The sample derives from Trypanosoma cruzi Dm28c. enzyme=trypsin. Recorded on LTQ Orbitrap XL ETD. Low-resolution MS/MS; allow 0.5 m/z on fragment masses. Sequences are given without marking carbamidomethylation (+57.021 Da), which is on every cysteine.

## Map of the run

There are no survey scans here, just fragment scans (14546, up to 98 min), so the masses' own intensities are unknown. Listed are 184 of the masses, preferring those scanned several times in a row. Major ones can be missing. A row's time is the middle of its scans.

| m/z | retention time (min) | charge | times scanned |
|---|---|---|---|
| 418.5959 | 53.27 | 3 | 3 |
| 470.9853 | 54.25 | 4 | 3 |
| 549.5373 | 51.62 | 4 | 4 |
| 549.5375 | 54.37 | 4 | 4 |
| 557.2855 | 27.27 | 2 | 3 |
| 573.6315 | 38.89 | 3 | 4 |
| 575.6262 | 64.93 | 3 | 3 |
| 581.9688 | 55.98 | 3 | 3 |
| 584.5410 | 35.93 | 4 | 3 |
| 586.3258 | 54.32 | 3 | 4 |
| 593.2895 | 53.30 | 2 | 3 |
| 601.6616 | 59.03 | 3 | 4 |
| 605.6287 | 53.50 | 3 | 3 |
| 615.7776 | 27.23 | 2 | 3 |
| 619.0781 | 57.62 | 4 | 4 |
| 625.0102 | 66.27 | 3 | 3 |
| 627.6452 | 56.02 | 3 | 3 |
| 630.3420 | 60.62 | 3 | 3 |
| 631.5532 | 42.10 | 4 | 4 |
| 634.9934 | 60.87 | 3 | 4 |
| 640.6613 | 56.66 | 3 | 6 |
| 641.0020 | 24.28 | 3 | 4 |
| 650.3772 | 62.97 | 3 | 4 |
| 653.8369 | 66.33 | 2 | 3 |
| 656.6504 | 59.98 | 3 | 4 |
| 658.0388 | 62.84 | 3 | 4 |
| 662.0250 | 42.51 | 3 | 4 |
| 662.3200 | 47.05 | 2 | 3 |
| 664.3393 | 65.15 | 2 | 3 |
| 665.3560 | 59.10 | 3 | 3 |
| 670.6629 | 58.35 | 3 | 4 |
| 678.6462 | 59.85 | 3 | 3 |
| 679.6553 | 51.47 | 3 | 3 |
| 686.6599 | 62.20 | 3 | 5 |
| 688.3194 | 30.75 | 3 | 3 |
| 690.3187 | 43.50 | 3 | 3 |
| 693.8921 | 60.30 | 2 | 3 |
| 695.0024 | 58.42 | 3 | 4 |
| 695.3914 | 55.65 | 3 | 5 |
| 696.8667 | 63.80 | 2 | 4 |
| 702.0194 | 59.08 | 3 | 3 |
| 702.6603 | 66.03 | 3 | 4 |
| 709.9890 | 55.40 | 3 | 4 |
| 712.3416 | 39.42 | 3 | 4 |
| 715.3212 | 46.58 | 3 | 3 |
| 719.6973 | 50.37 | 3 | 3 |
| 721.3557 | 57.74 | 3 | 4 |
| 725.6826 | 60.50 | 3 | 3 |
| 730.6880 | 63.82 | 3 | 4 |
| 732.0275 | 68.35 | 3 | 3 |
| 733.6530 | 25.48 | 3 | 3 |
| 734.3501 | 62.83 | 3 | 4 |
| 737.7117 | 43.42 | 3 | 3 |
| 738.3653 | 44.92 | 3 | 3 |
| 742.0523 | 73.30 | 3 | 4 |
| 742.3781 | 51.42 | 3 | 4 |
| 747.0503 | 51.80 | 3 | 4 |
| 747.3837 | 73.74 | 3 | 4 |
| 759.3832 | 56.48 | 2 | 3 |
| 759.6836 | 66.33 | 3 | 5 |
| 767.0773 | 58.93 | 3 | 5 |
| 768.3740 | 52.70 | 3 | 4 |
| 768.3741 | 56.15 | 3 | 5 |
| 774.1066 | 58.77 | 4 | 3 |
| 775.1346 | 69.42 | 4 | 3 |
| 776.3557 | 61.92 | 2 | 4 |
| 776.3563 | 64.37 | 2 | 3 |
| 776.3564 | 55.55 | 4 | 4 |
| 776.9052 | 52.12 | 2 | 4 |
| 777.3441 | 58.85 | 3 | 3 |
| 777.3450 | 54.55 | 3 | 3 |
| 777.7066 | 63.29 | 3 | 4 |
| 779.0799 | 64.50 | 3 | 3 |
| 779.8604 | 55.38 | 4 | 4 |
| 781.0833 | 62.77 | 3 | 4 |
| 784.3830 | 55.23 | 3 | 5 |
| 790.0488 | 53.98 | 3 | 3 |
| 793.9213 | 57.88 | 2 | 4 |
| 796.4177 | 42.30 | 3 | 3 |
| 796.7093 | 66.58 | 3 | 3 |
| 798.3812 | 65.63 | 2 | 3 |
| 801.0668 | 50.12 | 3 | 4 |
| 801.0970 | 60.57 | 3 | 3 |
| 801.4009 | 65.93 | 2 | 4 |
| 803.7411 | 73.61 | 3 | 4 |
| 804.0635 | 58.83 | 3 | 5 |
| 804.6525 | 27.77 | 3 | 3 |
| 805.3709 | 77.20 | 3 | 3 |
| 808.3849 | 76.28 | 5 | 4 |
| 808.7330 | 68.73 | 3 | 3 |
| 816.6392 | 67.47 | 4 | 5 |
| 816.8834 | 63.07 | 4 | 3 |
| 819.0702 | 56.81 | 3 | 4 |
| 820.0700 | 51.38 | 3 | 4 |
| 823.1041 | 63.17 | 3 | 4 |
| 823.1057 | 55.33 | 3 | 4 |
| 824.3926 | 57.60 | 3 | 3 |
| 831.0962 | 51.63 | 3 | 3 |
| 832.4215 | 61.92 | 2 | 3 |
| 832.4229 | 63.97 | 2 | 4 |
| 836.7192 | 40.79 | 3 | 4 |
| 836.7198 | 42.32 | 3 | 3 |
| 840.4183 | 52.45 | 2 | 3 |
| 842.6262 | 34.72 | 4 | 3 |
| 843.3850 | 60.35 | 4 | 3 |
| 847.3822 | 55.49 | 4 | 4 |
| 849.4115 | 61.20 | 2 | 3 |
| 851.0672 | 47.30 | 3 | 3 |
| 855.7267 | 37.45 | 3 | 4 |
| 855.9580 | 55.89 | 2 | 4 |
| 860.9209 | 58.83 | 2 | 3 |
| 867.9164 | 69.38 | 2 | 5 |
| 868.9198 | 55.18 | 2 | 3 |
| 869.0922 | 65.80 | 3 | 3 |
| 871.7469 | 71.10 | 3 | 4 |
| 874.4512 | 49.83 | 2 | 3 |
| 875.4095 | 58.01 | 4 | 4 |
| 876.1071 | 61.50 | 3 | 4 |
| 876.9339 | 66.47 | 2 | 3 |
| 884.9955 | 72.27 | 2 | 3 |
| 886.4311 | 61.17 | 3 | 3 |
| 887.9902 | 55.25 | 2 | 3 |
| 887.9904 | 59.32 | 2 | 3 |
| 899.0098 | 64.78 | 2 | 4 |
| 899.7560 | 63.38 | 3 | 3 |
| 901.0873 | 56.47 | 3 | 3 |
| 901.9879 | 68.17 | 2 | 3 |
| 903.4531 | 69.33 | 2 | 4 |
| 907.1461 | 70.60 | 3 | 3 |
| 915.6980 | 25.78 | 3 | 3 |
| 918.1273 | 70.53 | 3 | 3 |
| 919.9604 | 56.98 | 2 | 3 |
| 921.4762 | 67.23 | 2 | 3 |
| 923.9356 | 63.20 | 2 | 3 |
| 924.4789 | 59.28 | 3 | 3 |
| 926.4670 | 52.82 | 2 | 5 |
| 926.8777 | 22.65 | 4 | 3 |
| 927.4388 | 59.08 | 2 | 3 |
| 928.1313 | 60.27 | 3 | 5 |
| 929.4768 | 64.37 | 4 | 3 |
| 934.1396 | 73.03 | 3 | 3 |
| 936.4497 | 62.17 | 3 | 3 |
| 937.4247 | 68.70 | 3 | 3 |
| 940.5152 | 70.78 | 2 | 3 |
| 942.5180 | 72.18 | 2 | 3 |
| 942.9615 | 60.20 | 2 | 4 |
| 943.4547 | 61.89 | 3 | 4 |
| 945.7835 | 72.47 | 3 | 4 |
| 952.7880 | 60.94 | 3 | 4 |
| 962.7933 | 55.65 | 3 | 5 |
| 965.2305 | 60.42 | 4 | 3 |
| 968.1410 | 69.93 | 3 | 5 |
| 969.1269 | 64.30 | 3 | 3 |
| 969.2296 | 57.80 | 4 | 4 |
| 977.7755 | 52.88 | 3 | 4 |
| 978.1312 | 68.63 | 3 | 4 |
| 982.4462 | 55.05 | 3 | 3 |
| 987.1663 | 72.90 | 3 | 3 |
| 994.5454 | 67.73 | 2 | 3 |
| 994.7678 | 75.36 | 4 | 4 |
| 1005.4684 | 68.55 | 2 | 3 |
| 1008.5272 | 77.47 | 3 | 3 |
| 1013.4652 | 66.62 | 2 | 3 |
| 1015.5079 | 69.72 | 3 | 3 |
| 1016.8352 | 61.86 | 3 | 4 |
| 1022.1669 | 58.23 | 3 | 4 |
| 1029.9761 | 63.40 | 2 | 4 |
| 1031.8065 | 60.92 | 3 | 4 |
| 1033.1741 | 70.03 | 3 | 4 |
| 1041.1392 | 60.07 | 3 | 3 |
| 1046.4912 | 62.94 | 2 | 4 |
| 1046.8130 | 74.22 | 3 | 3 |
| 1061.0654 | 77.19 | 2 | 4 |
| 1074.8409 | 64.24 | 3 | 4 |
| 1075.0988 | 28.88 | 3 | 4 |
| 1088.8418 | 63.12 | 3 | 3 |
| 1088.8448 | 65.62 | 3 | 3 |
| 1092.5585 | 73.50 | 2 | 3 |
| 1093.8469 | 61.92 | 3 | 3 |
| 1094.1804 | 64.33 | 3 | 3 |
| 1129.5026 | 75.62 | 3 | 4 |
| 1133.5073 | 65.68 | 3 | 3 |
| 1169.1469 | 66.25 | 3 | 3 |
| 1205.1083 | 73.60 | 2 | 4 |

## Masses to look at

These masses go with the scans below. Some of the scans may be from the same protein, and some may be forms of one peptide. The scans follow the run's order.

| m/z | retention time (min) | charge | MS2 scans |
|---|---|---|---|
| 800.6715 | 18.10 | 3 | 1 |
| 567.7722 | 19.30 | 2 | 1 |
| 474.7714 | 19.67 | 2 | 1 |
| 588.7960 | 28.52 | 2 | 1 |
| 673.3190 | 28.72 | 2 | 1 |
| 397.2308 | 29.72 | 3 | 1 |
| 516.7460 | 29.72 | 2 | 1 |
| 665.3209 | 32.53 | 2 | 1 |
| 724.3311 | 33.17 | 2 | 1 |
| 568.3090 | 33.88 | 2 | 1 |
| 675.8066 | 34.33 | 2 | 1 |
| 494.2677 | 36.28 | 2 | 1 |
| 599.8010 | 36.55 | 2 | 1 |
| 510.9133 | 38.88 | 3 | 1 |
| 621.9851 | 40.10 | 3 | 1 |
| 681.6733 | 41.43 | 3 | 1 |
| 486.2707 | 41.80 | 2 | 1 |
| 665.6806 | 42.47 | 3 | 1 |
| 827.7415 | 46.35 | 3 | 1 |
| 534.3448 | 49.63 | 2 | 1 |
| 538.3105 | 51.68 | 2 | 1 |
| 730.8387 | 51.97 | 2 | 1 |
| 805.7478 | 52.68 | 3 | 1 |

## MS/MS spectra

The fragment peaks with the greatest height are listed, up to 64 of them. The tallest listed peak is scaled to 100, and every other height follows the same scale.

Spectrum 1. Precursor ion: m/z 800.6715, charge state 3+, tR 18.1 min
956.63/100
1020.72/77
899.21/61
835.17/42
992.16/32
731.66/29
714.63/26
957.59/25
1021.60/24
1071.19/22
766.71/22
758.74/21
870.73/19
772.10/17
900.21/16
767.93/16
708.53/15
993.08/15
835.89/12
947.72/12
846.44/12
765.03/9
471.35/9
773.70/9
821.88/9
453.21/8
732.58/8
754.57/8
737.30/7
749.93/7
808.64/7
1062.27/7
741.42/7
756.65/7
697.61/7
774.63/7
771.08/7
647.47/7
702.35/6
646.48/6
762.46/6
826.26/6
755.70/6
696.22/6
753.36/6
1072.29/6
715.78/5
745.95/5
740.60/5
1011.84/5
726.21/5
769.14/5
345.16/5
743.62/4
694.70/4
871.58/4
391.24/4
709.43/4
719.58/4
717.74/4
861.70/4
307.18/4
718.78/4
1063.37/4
Peaks accounted for:
- y3+, 391.24
- y22+++, 714.63
- y16++, 835.17
- y7+, 846.44
- y17++, 870.73
- y18++, 899.21
- y19++, 956.63
- y20++, 992.16
- y21++, 1020.72
- y22++, 1071.19
Assignment: DGSTGADGASTSSSSSAKPNEDSER, almost certain
From: Heat shock protein (TCDM_01572, V5DQB4)

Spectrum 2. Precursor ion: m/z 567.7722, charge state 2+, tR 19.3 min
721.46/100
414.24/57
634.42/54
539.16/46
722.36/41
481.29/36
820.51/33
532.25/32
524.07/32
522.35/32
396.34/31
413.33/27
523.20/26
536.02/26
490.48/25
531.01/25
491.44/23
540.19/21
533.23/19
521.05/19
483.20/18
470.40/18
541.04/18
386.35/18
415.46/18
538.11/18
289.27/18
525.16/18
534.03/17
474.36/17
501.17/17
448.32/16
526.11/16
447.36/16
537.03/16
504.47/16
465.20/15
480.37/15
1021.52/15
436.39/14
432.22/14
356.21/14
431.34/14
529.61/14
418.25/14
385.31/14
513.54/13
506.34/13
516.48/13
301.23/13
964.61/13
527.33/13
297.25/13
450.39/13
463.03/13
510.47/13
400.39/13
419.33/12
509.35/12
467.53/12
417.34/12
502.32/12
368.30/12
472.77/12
Peaks accounted for:
- y2+, 289.27
- b4-H2O+, 297.25
- b5-H2O+, 396.34
- b5+, 414.24
- y3+, 418.25
- y5+, 634.42
- y6+, 721.46
- y6+ 13C, 722.36
- y7+, 820.51
- y9+, 964.61
- y10+, 1021.52
Assignment: IGGSVSSEENR, almost certain
From: ATP-dependent zinc metallopeptidase (TCDM_02357, V5DN25)

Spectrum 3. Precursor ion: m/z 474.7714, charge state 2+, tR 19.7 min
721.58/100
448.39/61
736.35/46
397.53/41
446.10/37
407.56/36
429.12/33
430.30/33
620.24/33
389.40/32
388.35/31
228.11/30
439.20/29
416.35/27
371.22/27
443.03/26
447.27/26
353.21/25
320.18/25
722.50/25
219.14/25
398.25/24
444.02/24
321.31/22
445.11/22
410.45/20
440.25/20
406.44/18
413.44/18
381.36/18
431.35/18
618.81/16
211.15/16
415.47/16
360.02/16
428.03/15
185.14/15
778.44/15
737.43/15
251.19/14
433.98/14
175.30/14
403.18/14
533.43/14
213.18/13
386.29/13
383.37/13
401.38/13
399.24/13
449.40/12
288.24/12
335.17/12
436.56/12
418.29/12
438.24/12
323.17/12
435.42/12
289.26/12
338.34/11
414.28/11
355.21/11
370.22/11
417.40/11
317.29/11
Peaks accounted for:
- b2-NH3+, 211.15
- b2+, 228.11
- b4-H2O+, 398.25
- b4+, 416.35
- y5+, 533.43
- y6+, 620.24
- y7+, 721.58
- y7+ 13C, 722.50
Assignment: VQTSTSVVK, about even
From: Retrotransposon hot spot (RHS) protein (TCDM_11153, V5AKS1), if the peptide is right

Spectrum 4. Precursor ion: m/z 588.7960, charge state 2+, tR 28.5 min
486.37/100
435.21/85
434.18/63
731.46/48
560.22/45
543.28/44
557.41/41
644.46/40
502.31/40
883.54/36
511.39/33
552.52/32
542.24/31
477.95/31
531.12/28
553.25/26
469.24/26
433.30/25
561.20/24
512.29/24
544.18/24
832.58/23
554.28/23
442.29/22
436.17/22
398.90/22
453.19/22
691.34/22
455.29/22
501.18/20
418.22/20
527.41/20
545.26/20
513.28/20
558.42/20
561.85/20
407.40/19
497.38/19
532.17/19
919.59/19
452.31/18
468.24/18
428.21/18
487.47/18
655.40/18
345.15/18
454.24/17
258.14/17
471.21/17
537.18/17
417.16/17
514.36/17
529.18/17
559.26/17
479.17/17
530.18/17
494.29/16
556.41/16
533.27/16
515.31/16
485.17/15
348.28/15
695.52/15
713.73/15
Peaks accounted for:
- b3+, 258.14
- b4+, 345.15
- a5+, 418.22
- b5-H2O+, 428.21
- y4+, 486.37
- y4+ 13C, 487.47
- y5+, 557.41
- y5+ 13C, 558.42
- y6+, 644.46
- b8+, 691.34
- y7+, 731.46
- y8+, 832.58
- y9+, 919.59
Assignment: DAASTSSAPTLR, almost certain
From: Uncharacterized protein (TCDM_10151, V5D424)

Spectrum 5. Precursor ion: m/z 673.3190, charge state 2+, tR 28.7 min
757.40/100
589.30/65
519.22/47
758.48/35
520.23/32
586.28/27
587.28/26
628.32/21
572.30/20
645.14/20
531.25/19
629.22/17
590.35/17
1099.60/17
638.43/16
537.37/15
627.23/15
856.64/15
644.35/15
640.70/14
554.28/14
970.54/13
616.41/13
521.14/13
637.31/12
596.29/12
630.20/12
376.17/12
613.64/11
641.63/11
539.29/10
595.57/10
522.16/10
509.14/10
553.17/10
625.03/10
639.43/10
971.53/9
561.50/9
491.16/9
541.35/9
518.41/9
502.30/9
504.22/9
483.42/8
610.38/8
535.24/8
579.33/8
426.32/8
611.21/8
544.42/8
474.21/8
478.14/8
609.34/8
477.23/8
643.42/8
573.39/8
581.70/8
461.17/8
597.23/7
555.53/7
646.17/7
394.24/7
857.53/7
Peaks accounted for:
- b3+, 376.17
- y5+, 531.25
- b5-NH3+, 572.30
- b5-NH3+ 13C, 573.39
- b5+, 589.30
- b5+ 13C, 590.35
- y6-NH3+, 643.42
- y7+, 757.40
- y7+ 13C, 758.48
- y9+, 970.54
- y9+ 13C, 971.53
- y10+, 1099.60
Assignment: M[Oxidation]VENVPEPTADK, highly likely
From: Heat shock protein (TCDM_01572, V5DQB4)

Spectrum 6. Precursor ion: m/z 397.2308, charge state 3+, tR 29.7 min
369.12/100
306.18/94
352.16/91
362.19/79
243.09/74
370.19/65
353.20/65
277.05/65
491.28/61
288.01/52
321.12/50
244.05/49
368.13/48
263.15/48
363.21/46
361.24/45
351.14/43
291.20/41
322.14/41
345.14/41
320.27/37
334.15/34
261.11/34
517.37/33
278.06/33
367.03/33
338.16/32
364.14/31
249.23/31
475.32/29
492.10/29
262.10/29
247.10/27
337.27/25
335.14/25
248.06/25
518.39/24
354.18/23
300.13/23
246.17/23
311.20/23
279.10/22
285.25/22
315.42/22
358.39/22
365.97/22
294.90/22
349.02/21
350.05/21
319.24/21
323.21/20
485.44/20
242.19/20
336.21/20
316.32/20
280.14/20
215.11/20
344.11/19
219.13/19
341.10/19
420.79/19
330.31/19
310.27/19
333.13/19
Peaks accounted for:
- y3+, 291.20
- y6++, 294.90
- b7++, 358.39
- y4+, 362.19
- y5+, 475.32
Assignment: GKDTVTLLASGK, highly likely
From: Retrotransposon hot spot (RHS) protein (TCDM_11153, V5AKS1)

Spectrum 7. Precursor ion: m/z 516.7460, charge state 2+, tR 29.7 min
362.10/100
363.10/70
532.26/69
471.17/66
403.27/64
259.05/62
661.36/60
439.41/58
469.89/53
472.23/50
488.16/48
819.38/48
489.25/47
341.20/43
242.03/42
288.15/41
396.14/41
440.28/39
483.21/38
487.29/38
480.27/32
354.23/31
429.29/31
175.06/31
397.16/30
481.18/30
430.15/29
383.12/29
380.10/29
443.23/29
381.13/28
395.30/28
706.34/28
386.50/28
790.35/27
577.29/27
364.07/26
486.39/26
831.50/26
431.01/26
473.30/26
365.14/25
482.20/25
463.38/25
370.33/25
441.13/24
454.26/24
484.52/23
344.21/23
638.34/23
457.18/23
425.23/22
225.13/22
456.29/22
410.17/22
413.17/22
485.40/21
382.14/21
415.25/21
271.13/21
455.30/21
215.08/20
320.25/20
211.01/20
Peaks accounted for:
- y1+, 175.06
- a2+, 215.08
- b2-H2O+, 225.13
- y2-NH3+, 271.13
- y2+, 288.15
- a3+, 344.21
- b3-H2O+, 354.23
- y3+, 403.27
- b4-H2O+, 483.21
- y4+, 532.26
- y5+, 661.36
- y6+, 790.35
Assignment: ELEEEDIR, almost certain
From: Trichohyalin-plectin-homology domain-containing protein (TCDM_09813, V5B8Z3)

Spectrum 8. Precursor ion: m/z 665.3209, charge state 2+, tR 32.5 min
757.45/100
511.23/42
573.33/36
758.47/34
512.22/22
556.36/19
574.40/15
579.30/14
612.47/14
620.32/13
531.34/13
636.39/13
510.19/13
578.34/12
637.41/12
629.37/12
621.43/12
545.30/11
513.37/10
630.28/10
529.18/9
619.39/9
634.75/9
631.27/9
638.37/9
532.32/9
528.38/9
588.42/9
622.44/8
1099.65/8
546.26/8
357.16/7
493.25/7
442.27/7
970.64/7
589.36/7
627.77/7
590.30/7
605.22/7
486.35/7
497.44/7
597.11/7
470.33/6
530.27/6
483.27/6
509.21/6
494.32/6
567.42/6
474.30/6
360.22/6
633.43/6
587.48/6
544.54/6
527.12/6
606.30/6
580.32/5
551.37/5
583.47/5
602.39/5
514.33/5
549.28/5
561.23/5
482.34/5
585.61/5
Compared with scan 5, this peptide measures about 16.00 Da lighter. Shared peaks include that scan's y5+, y7+, y9+ and y10+. Moved by the same mass: that scan's b3+ to 360.22, b5+ to 573.33.
Peaks accounted for:
- b3+, 360.22
- b4+, 474.30
- y5+, 531.34
- a5+, 545.30
- b5-NH3+, 556.36
- b5+, 573.33
- b5+ 13C, 574.40
- y7+, 757.45
- y7+ 13C, 758.47
- y9+, 970.64
- y10+, 1099.65
Assignment: MVENVPEPTADK, highly likely
From: Heat shock protein (TCDM_01572, V5DQB4)

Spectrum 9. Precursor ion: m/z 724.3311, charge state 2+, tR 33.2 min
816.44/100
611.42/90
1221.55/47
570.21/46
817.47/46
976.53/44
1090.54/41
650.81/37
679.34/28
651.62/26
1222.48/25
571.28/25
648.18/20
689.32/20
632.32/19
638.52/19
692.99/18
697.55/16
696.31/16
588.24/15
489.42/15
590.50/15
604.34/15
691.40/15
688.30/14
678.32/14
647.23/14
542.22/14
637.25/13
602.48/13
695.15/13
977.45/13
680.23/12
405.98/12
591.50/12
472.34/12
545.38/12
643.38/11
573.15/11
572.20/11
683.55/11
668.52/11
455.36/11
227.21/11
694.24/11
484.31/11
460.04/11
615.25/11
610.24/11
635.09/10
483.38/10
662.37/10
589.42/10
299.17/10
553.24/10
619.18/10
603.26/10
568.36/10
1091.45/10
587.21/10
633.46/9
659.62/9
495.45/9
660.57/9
Peaks accounted for:
- b2+, 227.21
- b4-NH3+, 455.36
- b4+, 472.34
- y5+, 590.50
- a5+, 604.34
- y10++, 611.42
- b5-NH3+, 615.25
- b5+, 632.32
- b5+ 13C, 633.46
- y7+, 816.44
- y7+ 13C, 817.47
- y8+, 976.53
- y8+ 13C, 977.45
- y9+, 1090.54
- y9+ 13C, 1091.45
- y10+, 1221.55
- y10+ 13C, 1222.48
Assignment: IIMNCPENDDVK, highly likely
From: Retrotransposon hot spot (RHS) protein (TCDM_11153, V5AKS1)

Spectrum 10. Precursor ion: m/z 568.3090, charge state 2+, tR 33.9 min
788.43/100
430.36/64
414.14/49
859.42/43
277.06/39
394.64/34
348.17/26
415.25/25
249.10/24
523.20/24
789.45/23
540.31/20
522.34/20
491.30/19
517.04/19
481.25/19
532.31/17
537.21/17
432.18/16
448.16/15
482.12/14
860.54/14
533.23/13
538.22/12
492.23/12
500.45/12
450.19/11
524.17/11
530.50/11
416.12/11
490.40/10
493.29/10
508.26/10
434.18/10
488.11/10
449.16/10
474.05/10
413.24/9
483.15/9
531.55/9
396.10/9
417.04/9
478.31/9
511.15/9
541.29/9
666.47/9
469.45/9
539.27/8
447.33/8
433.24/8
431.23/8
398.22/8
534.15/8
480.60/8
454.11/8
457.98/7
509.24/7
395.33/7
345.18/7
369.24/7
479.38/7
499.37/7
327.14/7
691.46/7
Peaks accounted for:
- a2+, 249.10
- b2+, 277.06
- b3+, 348.17
- y8++, 394.64
- y4-NH3+, 413.24
- y4+, 430.36
- y4+ 13C, 431.23
- y5-H2O+, 499.37
- b5+, 532.31
- y7+, 691.46
- y8+, 788.43
- y8+ 13C, 789.45
- y9+, 859.42
- y9+ 13C, 860.54
Assignment: LYAPSSSVGVR, almost certain
From: Uncharacterized protein (TCDM_10151, V5D424)

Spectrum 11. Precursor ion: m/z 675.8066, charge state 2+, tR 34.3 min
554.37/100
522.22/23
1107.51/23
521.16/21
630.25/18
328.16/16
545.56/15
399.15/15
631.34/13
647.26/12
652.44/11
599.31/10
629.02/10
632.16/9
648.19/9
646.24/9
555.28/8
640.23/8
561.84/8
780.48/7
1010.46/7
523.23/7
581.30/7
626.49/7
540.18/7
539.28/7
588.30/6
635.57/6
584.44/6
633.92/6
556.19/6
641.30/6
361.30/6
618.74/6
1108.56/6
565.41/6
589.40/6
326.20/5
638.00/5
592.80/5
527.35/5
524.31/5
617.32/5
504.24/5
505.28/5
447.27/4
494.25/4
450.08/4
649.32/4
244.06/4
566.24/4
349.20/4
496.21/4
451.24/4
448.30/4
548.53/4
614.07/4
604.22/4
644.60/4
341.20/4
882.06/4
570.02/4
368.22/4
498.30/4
Peaks accounted for:
- b2+, 244.06
- b3+, 341.20
- y2+, 361.30
- y3+, 524.31
- y9++, 554.37
- y4+, 581.30
- y5+, 652.44
- y6+, 780.48
- y8+, 1010.46
- y9+, 1107.51
- y9+ 13C, 1108.56
Assignment: NEPTEQAGYWR, almost certain
From: Retrotransposon hot spot (RHS) protein (TCDM_11153, V5AKS1)

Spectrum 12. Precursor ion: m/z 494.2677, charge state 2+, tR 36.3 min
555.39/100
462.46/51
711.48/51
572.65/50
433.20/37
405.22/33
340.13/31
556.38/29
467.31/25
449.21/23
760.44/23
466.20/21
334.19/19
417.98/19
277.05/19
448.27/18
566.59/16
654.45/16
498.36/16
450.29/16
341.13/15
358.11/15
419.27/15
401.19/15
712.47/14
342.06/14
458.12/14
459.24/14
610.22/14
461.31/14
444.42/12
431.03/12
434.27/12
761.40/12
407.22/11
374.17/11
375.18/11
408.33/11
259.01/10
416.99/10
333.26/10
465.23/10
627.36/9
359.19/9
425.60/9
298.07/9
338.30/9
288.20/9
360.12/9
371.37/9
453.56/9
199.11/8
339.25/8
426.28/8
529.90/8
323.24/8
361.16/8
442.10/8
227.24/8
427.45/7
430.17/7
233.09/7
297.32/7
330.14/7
Peaks accounted for:
- b2-H2O+, 259.01
- b2+, 277.05
- y2+, 288.20
- b3+, 334.19
- y3+, 401.19
- b4+, 433.20
- b4+ 13C, 434.27
- y4+, 498.36
- y5+, 555.39
- y5+ 13C, 556.38
- y6+, 654.45
- y7+, 711.48
- y7+ 13C, 712.47
Assignment: M[Oxidation]EGVGPILR, almost certain
From: Retrotransposon hot spot (RHS) protein (TCDM_11153, V5AKS1)

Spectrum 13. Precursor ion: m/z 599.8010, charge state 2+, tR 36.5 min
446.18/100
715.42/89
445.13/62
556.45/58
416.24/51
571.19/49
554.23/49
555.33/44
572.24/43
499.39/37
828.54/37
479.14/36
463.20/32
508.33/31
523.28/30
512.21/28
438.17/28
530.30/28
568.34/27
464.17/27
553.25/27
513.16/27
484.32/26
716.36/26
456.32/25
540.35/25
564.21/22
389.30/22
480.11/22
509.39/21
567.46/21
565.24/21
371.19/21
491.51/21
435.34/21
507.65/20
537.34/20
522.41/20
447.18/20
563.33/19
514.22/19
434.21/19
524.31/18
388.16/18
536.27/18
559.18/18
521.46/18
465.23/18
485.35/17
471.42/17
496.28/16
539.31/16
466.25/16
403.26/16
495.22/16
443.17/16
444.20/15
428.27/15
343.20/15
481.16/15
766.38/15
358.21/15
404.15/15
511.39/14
Peaks accounted for:
- a3+, 343.20
- b3+, 371.19
- y4+, 416.24
- a4+, 456.32
- b4+, 484.32
- y5+, 530.30
- y10++, 556.45
- y7+, 715.42
- y7+ 13C, 716.36
- b7-NH3+, 766.38
- y8+, 828.54
Assignment: SPWINANPSGR, more likely than not
From: Aminopeptidase (TCDM_00251, V5BSI2), if the peptide is right

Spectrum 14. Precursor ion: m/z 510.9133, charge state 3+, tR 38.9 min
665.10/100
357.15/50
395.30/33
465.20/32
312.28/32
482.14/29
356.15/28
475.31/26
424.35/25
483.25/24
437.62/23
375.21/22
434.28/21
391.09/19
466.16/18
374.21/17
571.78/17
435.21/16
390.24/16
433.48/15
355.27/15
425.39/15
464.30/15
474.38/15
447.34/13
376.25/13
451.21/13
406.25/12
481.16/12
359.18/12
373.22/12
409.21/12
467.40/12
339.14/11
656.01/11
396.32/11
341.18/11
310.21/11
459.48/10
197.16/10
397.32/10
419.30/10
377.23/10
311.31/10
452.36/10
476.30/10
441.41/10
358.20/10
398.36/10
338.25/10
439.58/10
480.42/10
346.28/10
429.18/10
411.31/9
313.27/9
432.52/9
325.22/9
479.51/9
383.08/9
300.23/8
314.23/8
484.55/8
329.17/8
Peaks accounted for: -
Assignment: no reliable match

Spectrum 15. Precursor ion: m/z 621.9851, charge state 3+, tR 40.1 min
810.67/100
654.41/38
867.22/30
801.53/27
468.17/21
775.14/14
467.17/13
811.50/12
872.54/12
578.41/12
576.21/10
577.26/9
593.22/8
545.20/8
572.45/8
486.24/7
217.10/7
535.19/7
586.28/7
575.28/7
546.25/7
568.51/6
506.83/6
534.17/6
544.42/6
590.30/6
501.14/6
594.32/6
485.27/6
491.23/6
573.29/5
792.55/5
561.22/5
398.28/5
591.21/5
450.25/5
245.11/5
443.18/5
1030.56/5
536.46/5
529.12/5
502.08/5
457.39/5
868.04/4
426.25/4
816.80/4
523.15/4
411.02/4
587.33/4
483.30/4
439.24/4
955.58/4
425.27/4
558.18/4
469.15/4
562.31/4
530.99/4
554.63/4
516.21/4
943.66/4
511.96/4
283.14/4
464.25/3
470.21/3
Peaks accounted for:
- b2+, 245.11
- y5+, 516.21
- b5+, 558.18
- y15+++, 578.41
- y13++, 775.14
- y7+, 792.55
- y14-H2O++, 801.53
- y14++, 810.67
- y15++, 867.22
- y8+, 955.58
Assignment: MLANQTHIYYINAPSK, about even
From: Heat shock protein (TCDM_01572, V5DQB4), if the peptide is right

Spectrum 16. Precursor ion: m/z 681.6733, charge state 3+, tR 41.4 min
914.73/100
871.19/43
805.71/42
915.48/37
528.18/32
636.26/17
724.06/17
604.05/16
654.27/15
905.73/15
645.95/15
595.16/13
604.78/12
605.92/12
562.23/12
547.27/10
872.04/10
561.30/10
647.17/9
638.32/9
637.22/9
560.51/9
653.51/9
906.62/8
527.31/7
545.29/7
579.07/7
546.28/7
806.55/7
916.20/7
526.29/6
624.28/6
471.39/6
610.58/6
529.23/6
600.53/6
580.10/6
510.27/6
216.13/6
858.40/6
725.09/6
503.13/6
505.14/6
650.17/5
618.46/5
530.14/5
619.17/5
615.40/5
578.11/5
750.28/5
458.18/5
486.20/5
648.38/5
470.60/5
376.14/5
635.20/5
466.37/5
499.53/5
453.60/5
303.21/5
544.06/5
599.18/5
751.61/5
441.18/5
Peaks accounted for:
- b2+, 216.13
- b3+, 303.21
- y11++, 561.30
- y12++, 618.46
- y7-NH3+, 636.26
- y7-NH3+ 13C, 637.22
- b11-H2O++, 638.32
- y7+, 653.51
- y14++, 724.06
- y8+, 750.28
- y15++, 805.71
- y16++, 871.19
- y17++, 914.73
Assignment: SQSMYNPDLTRPLPGGGPR, almost certain
From: Trichohyalin-plectin-homology domain-containing protein (TCDM_09813, V5B8Z3)

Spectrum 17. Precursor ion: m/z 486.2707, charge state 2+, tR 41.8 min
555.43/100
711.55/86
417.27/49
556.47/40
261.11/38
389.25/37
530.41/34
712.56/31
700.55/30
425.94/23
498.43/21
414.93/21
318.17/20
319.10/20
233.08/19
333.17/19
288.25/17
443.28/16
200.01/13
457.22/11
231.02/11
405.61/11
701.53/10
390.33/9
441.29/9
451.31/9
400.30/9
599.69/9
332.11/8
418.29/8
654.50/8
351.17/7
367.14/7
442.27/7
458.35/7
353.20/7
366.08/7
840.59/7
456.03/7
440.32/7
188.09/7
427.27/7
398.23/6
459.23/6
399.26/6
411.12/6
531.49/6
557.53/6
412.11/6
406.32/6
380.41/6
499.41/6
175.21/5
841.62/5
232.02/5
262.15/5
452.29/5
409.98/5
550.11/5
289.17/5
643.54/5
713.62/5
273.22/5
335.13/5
Relative to scan 12, the neutral mass is about 15.99 Da lighter. Recurring here: that scan's y2+, y4+, y5+, y6+ and y7+. Moved by the same mass: that scan's b2+ to 261.11, b3+ to 318.17, b4+ to 417.27.
Peaks accounted for:
- y1+, 175.21
- a2+, 233.08
- b2+, 261.11
- y2+, 288.25
- b3+, 318.17
- b4+, 417.27
- b4+ 13C, 418.29
- y4+, 498.43
- y4+ 13C, 499.41
- y5+, 555.43
- y5+ 13C, 556.47
- y6+, 654.50
- y7+, 711.55
- y7+ 13C, 712.56
- y8+, 840.59
Assignment: MEGVGPILR, almost certain
From: Retrotransposon hot spot (RHS) protein (TCDM_11153, V5AKS1)

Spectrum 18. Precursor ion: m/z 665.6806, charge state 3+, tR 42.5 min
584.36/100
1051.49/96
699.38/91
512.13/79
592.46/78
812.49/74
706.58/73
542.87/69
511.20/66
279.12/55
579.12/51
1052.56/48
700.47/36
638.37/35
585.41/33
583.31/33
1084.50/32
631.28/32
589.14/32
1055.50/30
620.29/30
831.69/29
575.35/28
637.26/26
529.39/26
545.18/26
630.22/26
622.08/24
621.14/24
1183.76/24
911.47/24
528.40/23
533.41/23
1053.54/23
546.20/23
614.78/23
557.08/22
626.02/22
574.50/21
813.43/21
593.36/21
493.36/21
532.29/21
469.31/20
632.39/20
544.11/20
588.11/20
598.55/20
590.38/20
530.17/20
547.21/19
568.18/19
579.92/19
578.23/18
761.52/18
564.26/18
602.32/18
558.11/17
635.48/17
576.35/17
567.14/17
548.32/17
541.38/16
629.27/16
Peaks accounted for:
- b3-H2O+, 279.12
- y5-H2O+, 469.31
- b9++, 493.36
- b10++, 542.87
- b11-H2O++, 583.31
- y6+, 584.36
- y6+ 13C, 585.41
- b11++, 592.46
- y7+, 699.38
- y7+ 13C, 700.47
- b13++, 706.58
- y8+, 812.49
- y8+ 13C, 813.43
- y9+, 911.47
- b10+, 1084.50
- b11+, 1183.76
Assignment: KPADITDEDVVIDPTPAAK, highly likely
From: Heat shock protein (TCDM_01572, V5DQB4)

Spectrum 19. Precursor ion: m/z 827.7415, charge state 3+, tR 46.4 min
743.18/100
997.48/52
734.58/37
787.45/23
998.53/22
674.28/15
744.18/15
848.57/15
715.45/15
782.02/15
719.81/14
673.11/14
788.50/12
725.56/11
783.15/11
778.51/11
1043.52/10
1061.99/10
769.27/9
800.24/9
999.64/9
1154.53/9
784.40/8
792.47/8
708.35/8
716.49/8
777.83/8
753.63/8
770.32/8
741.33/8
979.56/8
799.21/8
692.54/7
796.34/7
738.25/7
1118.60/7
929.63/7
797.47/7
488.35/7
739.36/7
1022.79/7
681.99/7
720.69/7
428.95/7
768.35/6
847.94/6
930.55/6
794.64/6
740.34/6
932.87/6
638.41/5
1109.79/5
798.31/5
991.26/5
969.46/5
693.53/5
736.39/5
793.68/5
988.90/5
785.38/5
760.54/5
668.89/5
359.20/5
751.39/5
Peaks accounted for:
- y3+, 359.20
- y4+, 488.35
- y6+, 715.45
- y6+ 13C, 716.49
- b13++, 719.81
- y13++, 743.18
- b7-H2O+, 769.27
- b7+, 787.45
- b7+ 13C, 788.50
- y15++, 847.94
- y8+, 929.63
- b9-H2O+, 979.56
- b9+ or b18++, 997.48
- y9+, 1043.52
- b19++, 1061.99
- b21++ or y10-H2O+, 1154.53
Assignment: KVDEEGEPLPTNENVDNLELAR, highly likely
From: ATP-dependent zinc metallopeptidase (TCDM_02357, V5DN25)

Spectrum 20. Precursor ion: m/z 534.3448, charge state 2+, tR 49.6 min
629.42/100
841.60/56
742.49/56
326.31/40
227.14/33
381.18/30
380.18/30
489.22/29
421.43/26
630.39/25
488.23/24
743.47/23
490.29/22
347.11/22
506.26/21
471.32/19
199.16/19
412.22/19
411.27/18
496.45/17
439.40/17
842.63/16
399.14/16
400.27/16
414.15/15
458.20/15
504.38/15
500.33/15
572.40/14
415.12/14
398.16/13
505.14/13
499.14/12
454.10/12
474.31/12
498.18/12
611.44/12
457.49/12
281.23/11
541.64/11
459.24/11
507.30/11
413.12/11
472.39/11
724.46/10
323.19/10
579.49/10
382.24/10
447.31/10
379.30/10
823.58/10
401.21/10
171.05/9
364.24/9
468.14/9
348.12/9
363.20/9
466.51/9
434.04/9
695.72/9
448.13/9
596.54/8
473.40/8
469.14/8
Peaks accounted for:
- a2+, 199.16
- b2+, 227.14
- b3+, 326.31
- b4-H2O+ or y9++, 421.43
- b4+, 439.40
- y5+, 471.32
- b5+, 496.45
- y6+, 572.40
- b6-H2O+, 579.49
- y7-H2O+, 611.44
- y7+, 629.42
- y7+ 13C, 630.39
- y8-H2O+, 724.46
- y8+, 742.49
- y8+ 13C, 743.47
- y9-H2O+, 823.58
- y9+, 841.60
- y9+ 13C, 842.63
Assignment: LLVIGTPGIGK, almost certain
From: Retrotransposon hot spot (RHS) protein (TCDM_11153, V5AKS1)

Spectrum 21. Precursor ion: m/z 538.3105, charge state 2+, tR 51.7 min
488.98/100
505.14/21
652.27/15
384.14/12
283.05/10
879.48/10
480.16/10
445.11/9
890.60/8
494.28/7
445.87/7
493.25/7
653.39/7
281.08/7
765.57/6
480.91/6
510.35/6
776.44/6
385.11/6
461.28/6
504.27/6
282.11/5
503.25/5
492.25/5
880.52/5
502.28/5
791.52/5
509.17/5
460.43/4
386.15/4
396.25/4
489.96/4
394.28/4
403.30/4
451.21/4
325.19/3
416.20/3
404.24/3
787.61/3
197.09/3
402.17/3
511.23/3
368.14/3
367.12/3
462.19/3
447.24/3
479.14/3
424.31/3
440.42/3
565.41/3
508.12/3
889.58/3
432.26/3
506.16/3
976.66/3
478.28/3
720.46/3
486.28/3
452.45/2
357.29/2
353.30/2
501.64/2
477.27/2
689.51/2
Peaks accounted for:
- b2+, 197.09
- a3+ or y5++, 283.05
- a4+, 396.25
- b4+, 424.31
- y4-NH3+, 477.27
- y9-H2O++ or y9-NH3++, 480.16
- y9++, 488.98
- b5-H2O+, 493.25
- y6+, 652.27
- y6+ 13C, 653.39
- y7+, 765.57
- y8+, 879.48
- y8+ 13C, 880.52
- y9+, 976.66
Assignment: VPNLSAFSLK, almost certain
From: Cytochrome oxidase subunit VII (C3747_93g51, A0A2V2WIY0)

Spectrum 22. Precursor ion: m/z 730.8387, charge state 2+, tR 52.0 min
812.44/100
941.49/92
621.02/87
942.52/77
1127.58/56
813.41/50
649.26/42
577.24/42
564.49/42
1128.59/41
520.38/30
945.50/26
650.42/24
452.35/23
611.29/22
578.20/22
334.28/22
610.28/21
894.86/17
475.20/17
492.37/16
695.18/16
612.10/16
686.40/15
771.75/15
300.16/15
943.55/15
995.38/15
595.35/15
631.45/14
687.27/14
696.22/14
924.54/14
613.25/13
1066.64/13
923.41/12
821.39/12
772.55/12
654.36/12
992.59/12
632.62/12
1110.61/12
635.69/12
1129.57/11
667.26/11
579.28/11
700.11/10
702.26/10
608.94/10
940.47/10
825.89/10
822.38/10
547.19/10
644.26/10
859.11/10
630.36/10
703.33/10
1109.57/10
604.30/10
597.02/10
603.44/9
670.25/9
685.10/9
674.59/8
Peaks accounted for:
- b3+, 334.28
- y4+, 452.35
- a4+, 492.37
- b4+, 520.38
- y10++, 564.49
- y6+, 610.28
- y11++, 621.02
- b5-H2O+, 631.45
- b5+, 649.26
- y8+, 812.44
- y8+ 13C, 813.41
- y9+, 941.49
- b10+, 1066.64
- y10-H2O+, 1109.57
- y10+, 1127.58
- y10+ 13C, 1128.59
Assignment: GYLWESDGTGTFK, almost certain
From: Heat shock protein (TCDM_01572, V5DQB4)

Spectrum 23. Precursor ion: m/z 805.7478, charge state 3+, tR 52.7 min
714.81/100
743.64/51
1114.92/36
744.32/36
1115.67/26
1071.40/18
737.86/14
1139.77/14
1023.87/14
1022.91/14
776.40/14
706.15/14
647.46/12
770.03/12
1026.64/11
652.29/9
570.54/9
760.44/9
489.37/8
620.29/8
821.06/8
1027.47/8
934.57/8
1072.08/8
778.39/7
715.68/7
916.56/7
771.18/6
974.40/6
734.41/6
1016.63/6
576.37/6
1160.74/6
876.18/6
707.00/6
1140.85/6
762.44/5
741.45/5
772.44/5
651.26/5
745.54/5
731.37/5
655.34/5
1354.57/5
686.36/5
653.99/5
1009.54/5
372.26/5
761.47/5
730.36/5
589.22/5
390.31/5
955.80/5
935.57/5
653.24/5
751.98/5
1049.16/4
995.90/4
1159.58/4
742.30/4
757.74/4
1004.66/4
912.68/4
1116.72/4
Peaks accounted for: -
Assignment: not identified

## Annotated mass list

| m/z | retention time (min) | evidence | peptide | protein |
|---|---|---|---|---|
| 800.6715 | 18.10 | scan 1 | DGSTGADGASTSSSSSAKPNEDSER | Heat shock protein (V5DQB4) |
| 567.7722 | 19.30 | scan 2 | IGGSVSSEENR | ATP-dependent zinc metallopeptidase (V5DN25) |
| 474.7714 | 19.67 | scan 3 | VQTSTSVVK (only a guess) | Retrotransposon hot spot (RHS) protein (V5AKS1), if the peptide is right |
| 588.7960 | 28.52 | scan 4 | DAASTSSAPTLR | Uncharacterized protein (V5D424) |
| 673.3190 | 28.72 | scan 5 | M[Oxidation]VENVPEPTADK | Heat shock protein (V5DQB4) |
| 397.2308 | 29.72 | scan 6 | GKDTVTLLASGK | Retrotransposon hot spot (RHS) protein (V5AKS1) |
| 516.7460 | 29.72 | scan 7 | ELEEEDIR | Trichohyalin-plectin-homology domain-containing protein (V5B8Z3) |
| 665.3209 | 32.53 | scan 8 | MVENVPEPTADK | Heat shock protein (V5DQB4) |
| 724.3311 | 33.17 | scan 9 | IIMNCPENDDVK | Retrotransposon hot spot (RHS) protein (V5AKS1) |
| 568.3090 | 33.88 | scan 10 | LYAPSSSVGVR | Uncharacterized protein (V5D424) |
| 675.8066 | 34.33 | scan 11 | NEPTEQAGYWR | Retrotransposon hot spot (RHS) protein (V5AKS1) |
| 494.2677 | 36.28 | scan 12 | M[Oxidation]EGVGPILR | Retrotransposon hot spot (RHS) protein (V5AKS1) |
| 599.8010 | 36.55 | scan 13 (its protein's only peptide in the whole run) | SPWINANPSGR (uncertain) | Aminopeptidase (V5BSI2), if the peptide is right (rests on one peptide) |
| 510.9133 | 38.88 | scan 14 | unknown | - |
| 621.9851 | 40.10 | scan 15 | MLANQTHIYYINAPSK (only a guess) | Heat shock protein (V5DQB4), if the peptide is right |
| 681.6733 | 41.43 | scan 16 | SQSMYNPDLTRPLPGGGPR | Trichohyalin-plectin-homology domain-containing protein (V5B8Z3) |
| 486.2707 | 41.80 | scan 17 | MEGVGPILR | Retrotransposon hot spot (RHS) protein (V5AKS1) |
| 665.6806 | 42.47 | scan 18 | KPADITDEDVVIDPTPAAK | Heat shock protein (V5DQB4) |
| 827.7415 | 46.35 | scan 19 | KVDEEGEPLPTNENVDNLELAR | ATP-dependent zinc metallopeptidase (V5DN25) |
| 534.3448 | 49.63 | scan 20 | LLVIGTPGIGK | Retrotransposon hot spot (RHS) protein (V5AKS1) |
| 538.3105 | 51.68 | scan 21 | VPNLSAFSLK | Cytochrome oxidase subunit VII (A0A2V2WIY0) |
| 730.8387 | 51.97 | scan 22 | GYLWESDGTGTFK | Heat shock protein (V5DQB4) |
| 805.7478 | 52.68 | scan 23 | unknown | - |

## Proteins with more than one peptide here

- Scans 1, 5, 8, 18 and 22: 4 peptides of Heat shock protein (TCDM_01572, V5DQB4). These scans cover residues 65-108, 265-277 and 740-751 of its 751 residues. Scan 15 may belong here too.
- Scans 2 and 19: 2 peptides of ATP-dependent zinc metallopeptidase (TCDM_02357, V5DN25). These scans cover residues 39-49 and 124-145 of its 405 residues.
- Scans 4 and 10: 2 peptides of Uncharacterized protein (TCDM_10151, V5D424). These scans cover residues 544-554 and 715-726 of its 829 residues.
- Scans 6, 9, 11, 12, 17 and 20: 5 peptides of Retrotransposon hot spot (RHS) protein (TCDM_11153, V5AKS1). These scans cover residues 153-164, 496-506, 617-628, 637-647 and 653-661 of its 835 residues. Scan 3 may belong here too.
- Scans 7 and 16: 2 peptides of Trichohyalin-plectin-homology domain-containing protein (TCDM_09813, V5B8Z3). These scans cover residues 36-43 and 61-79 of its 351 residues.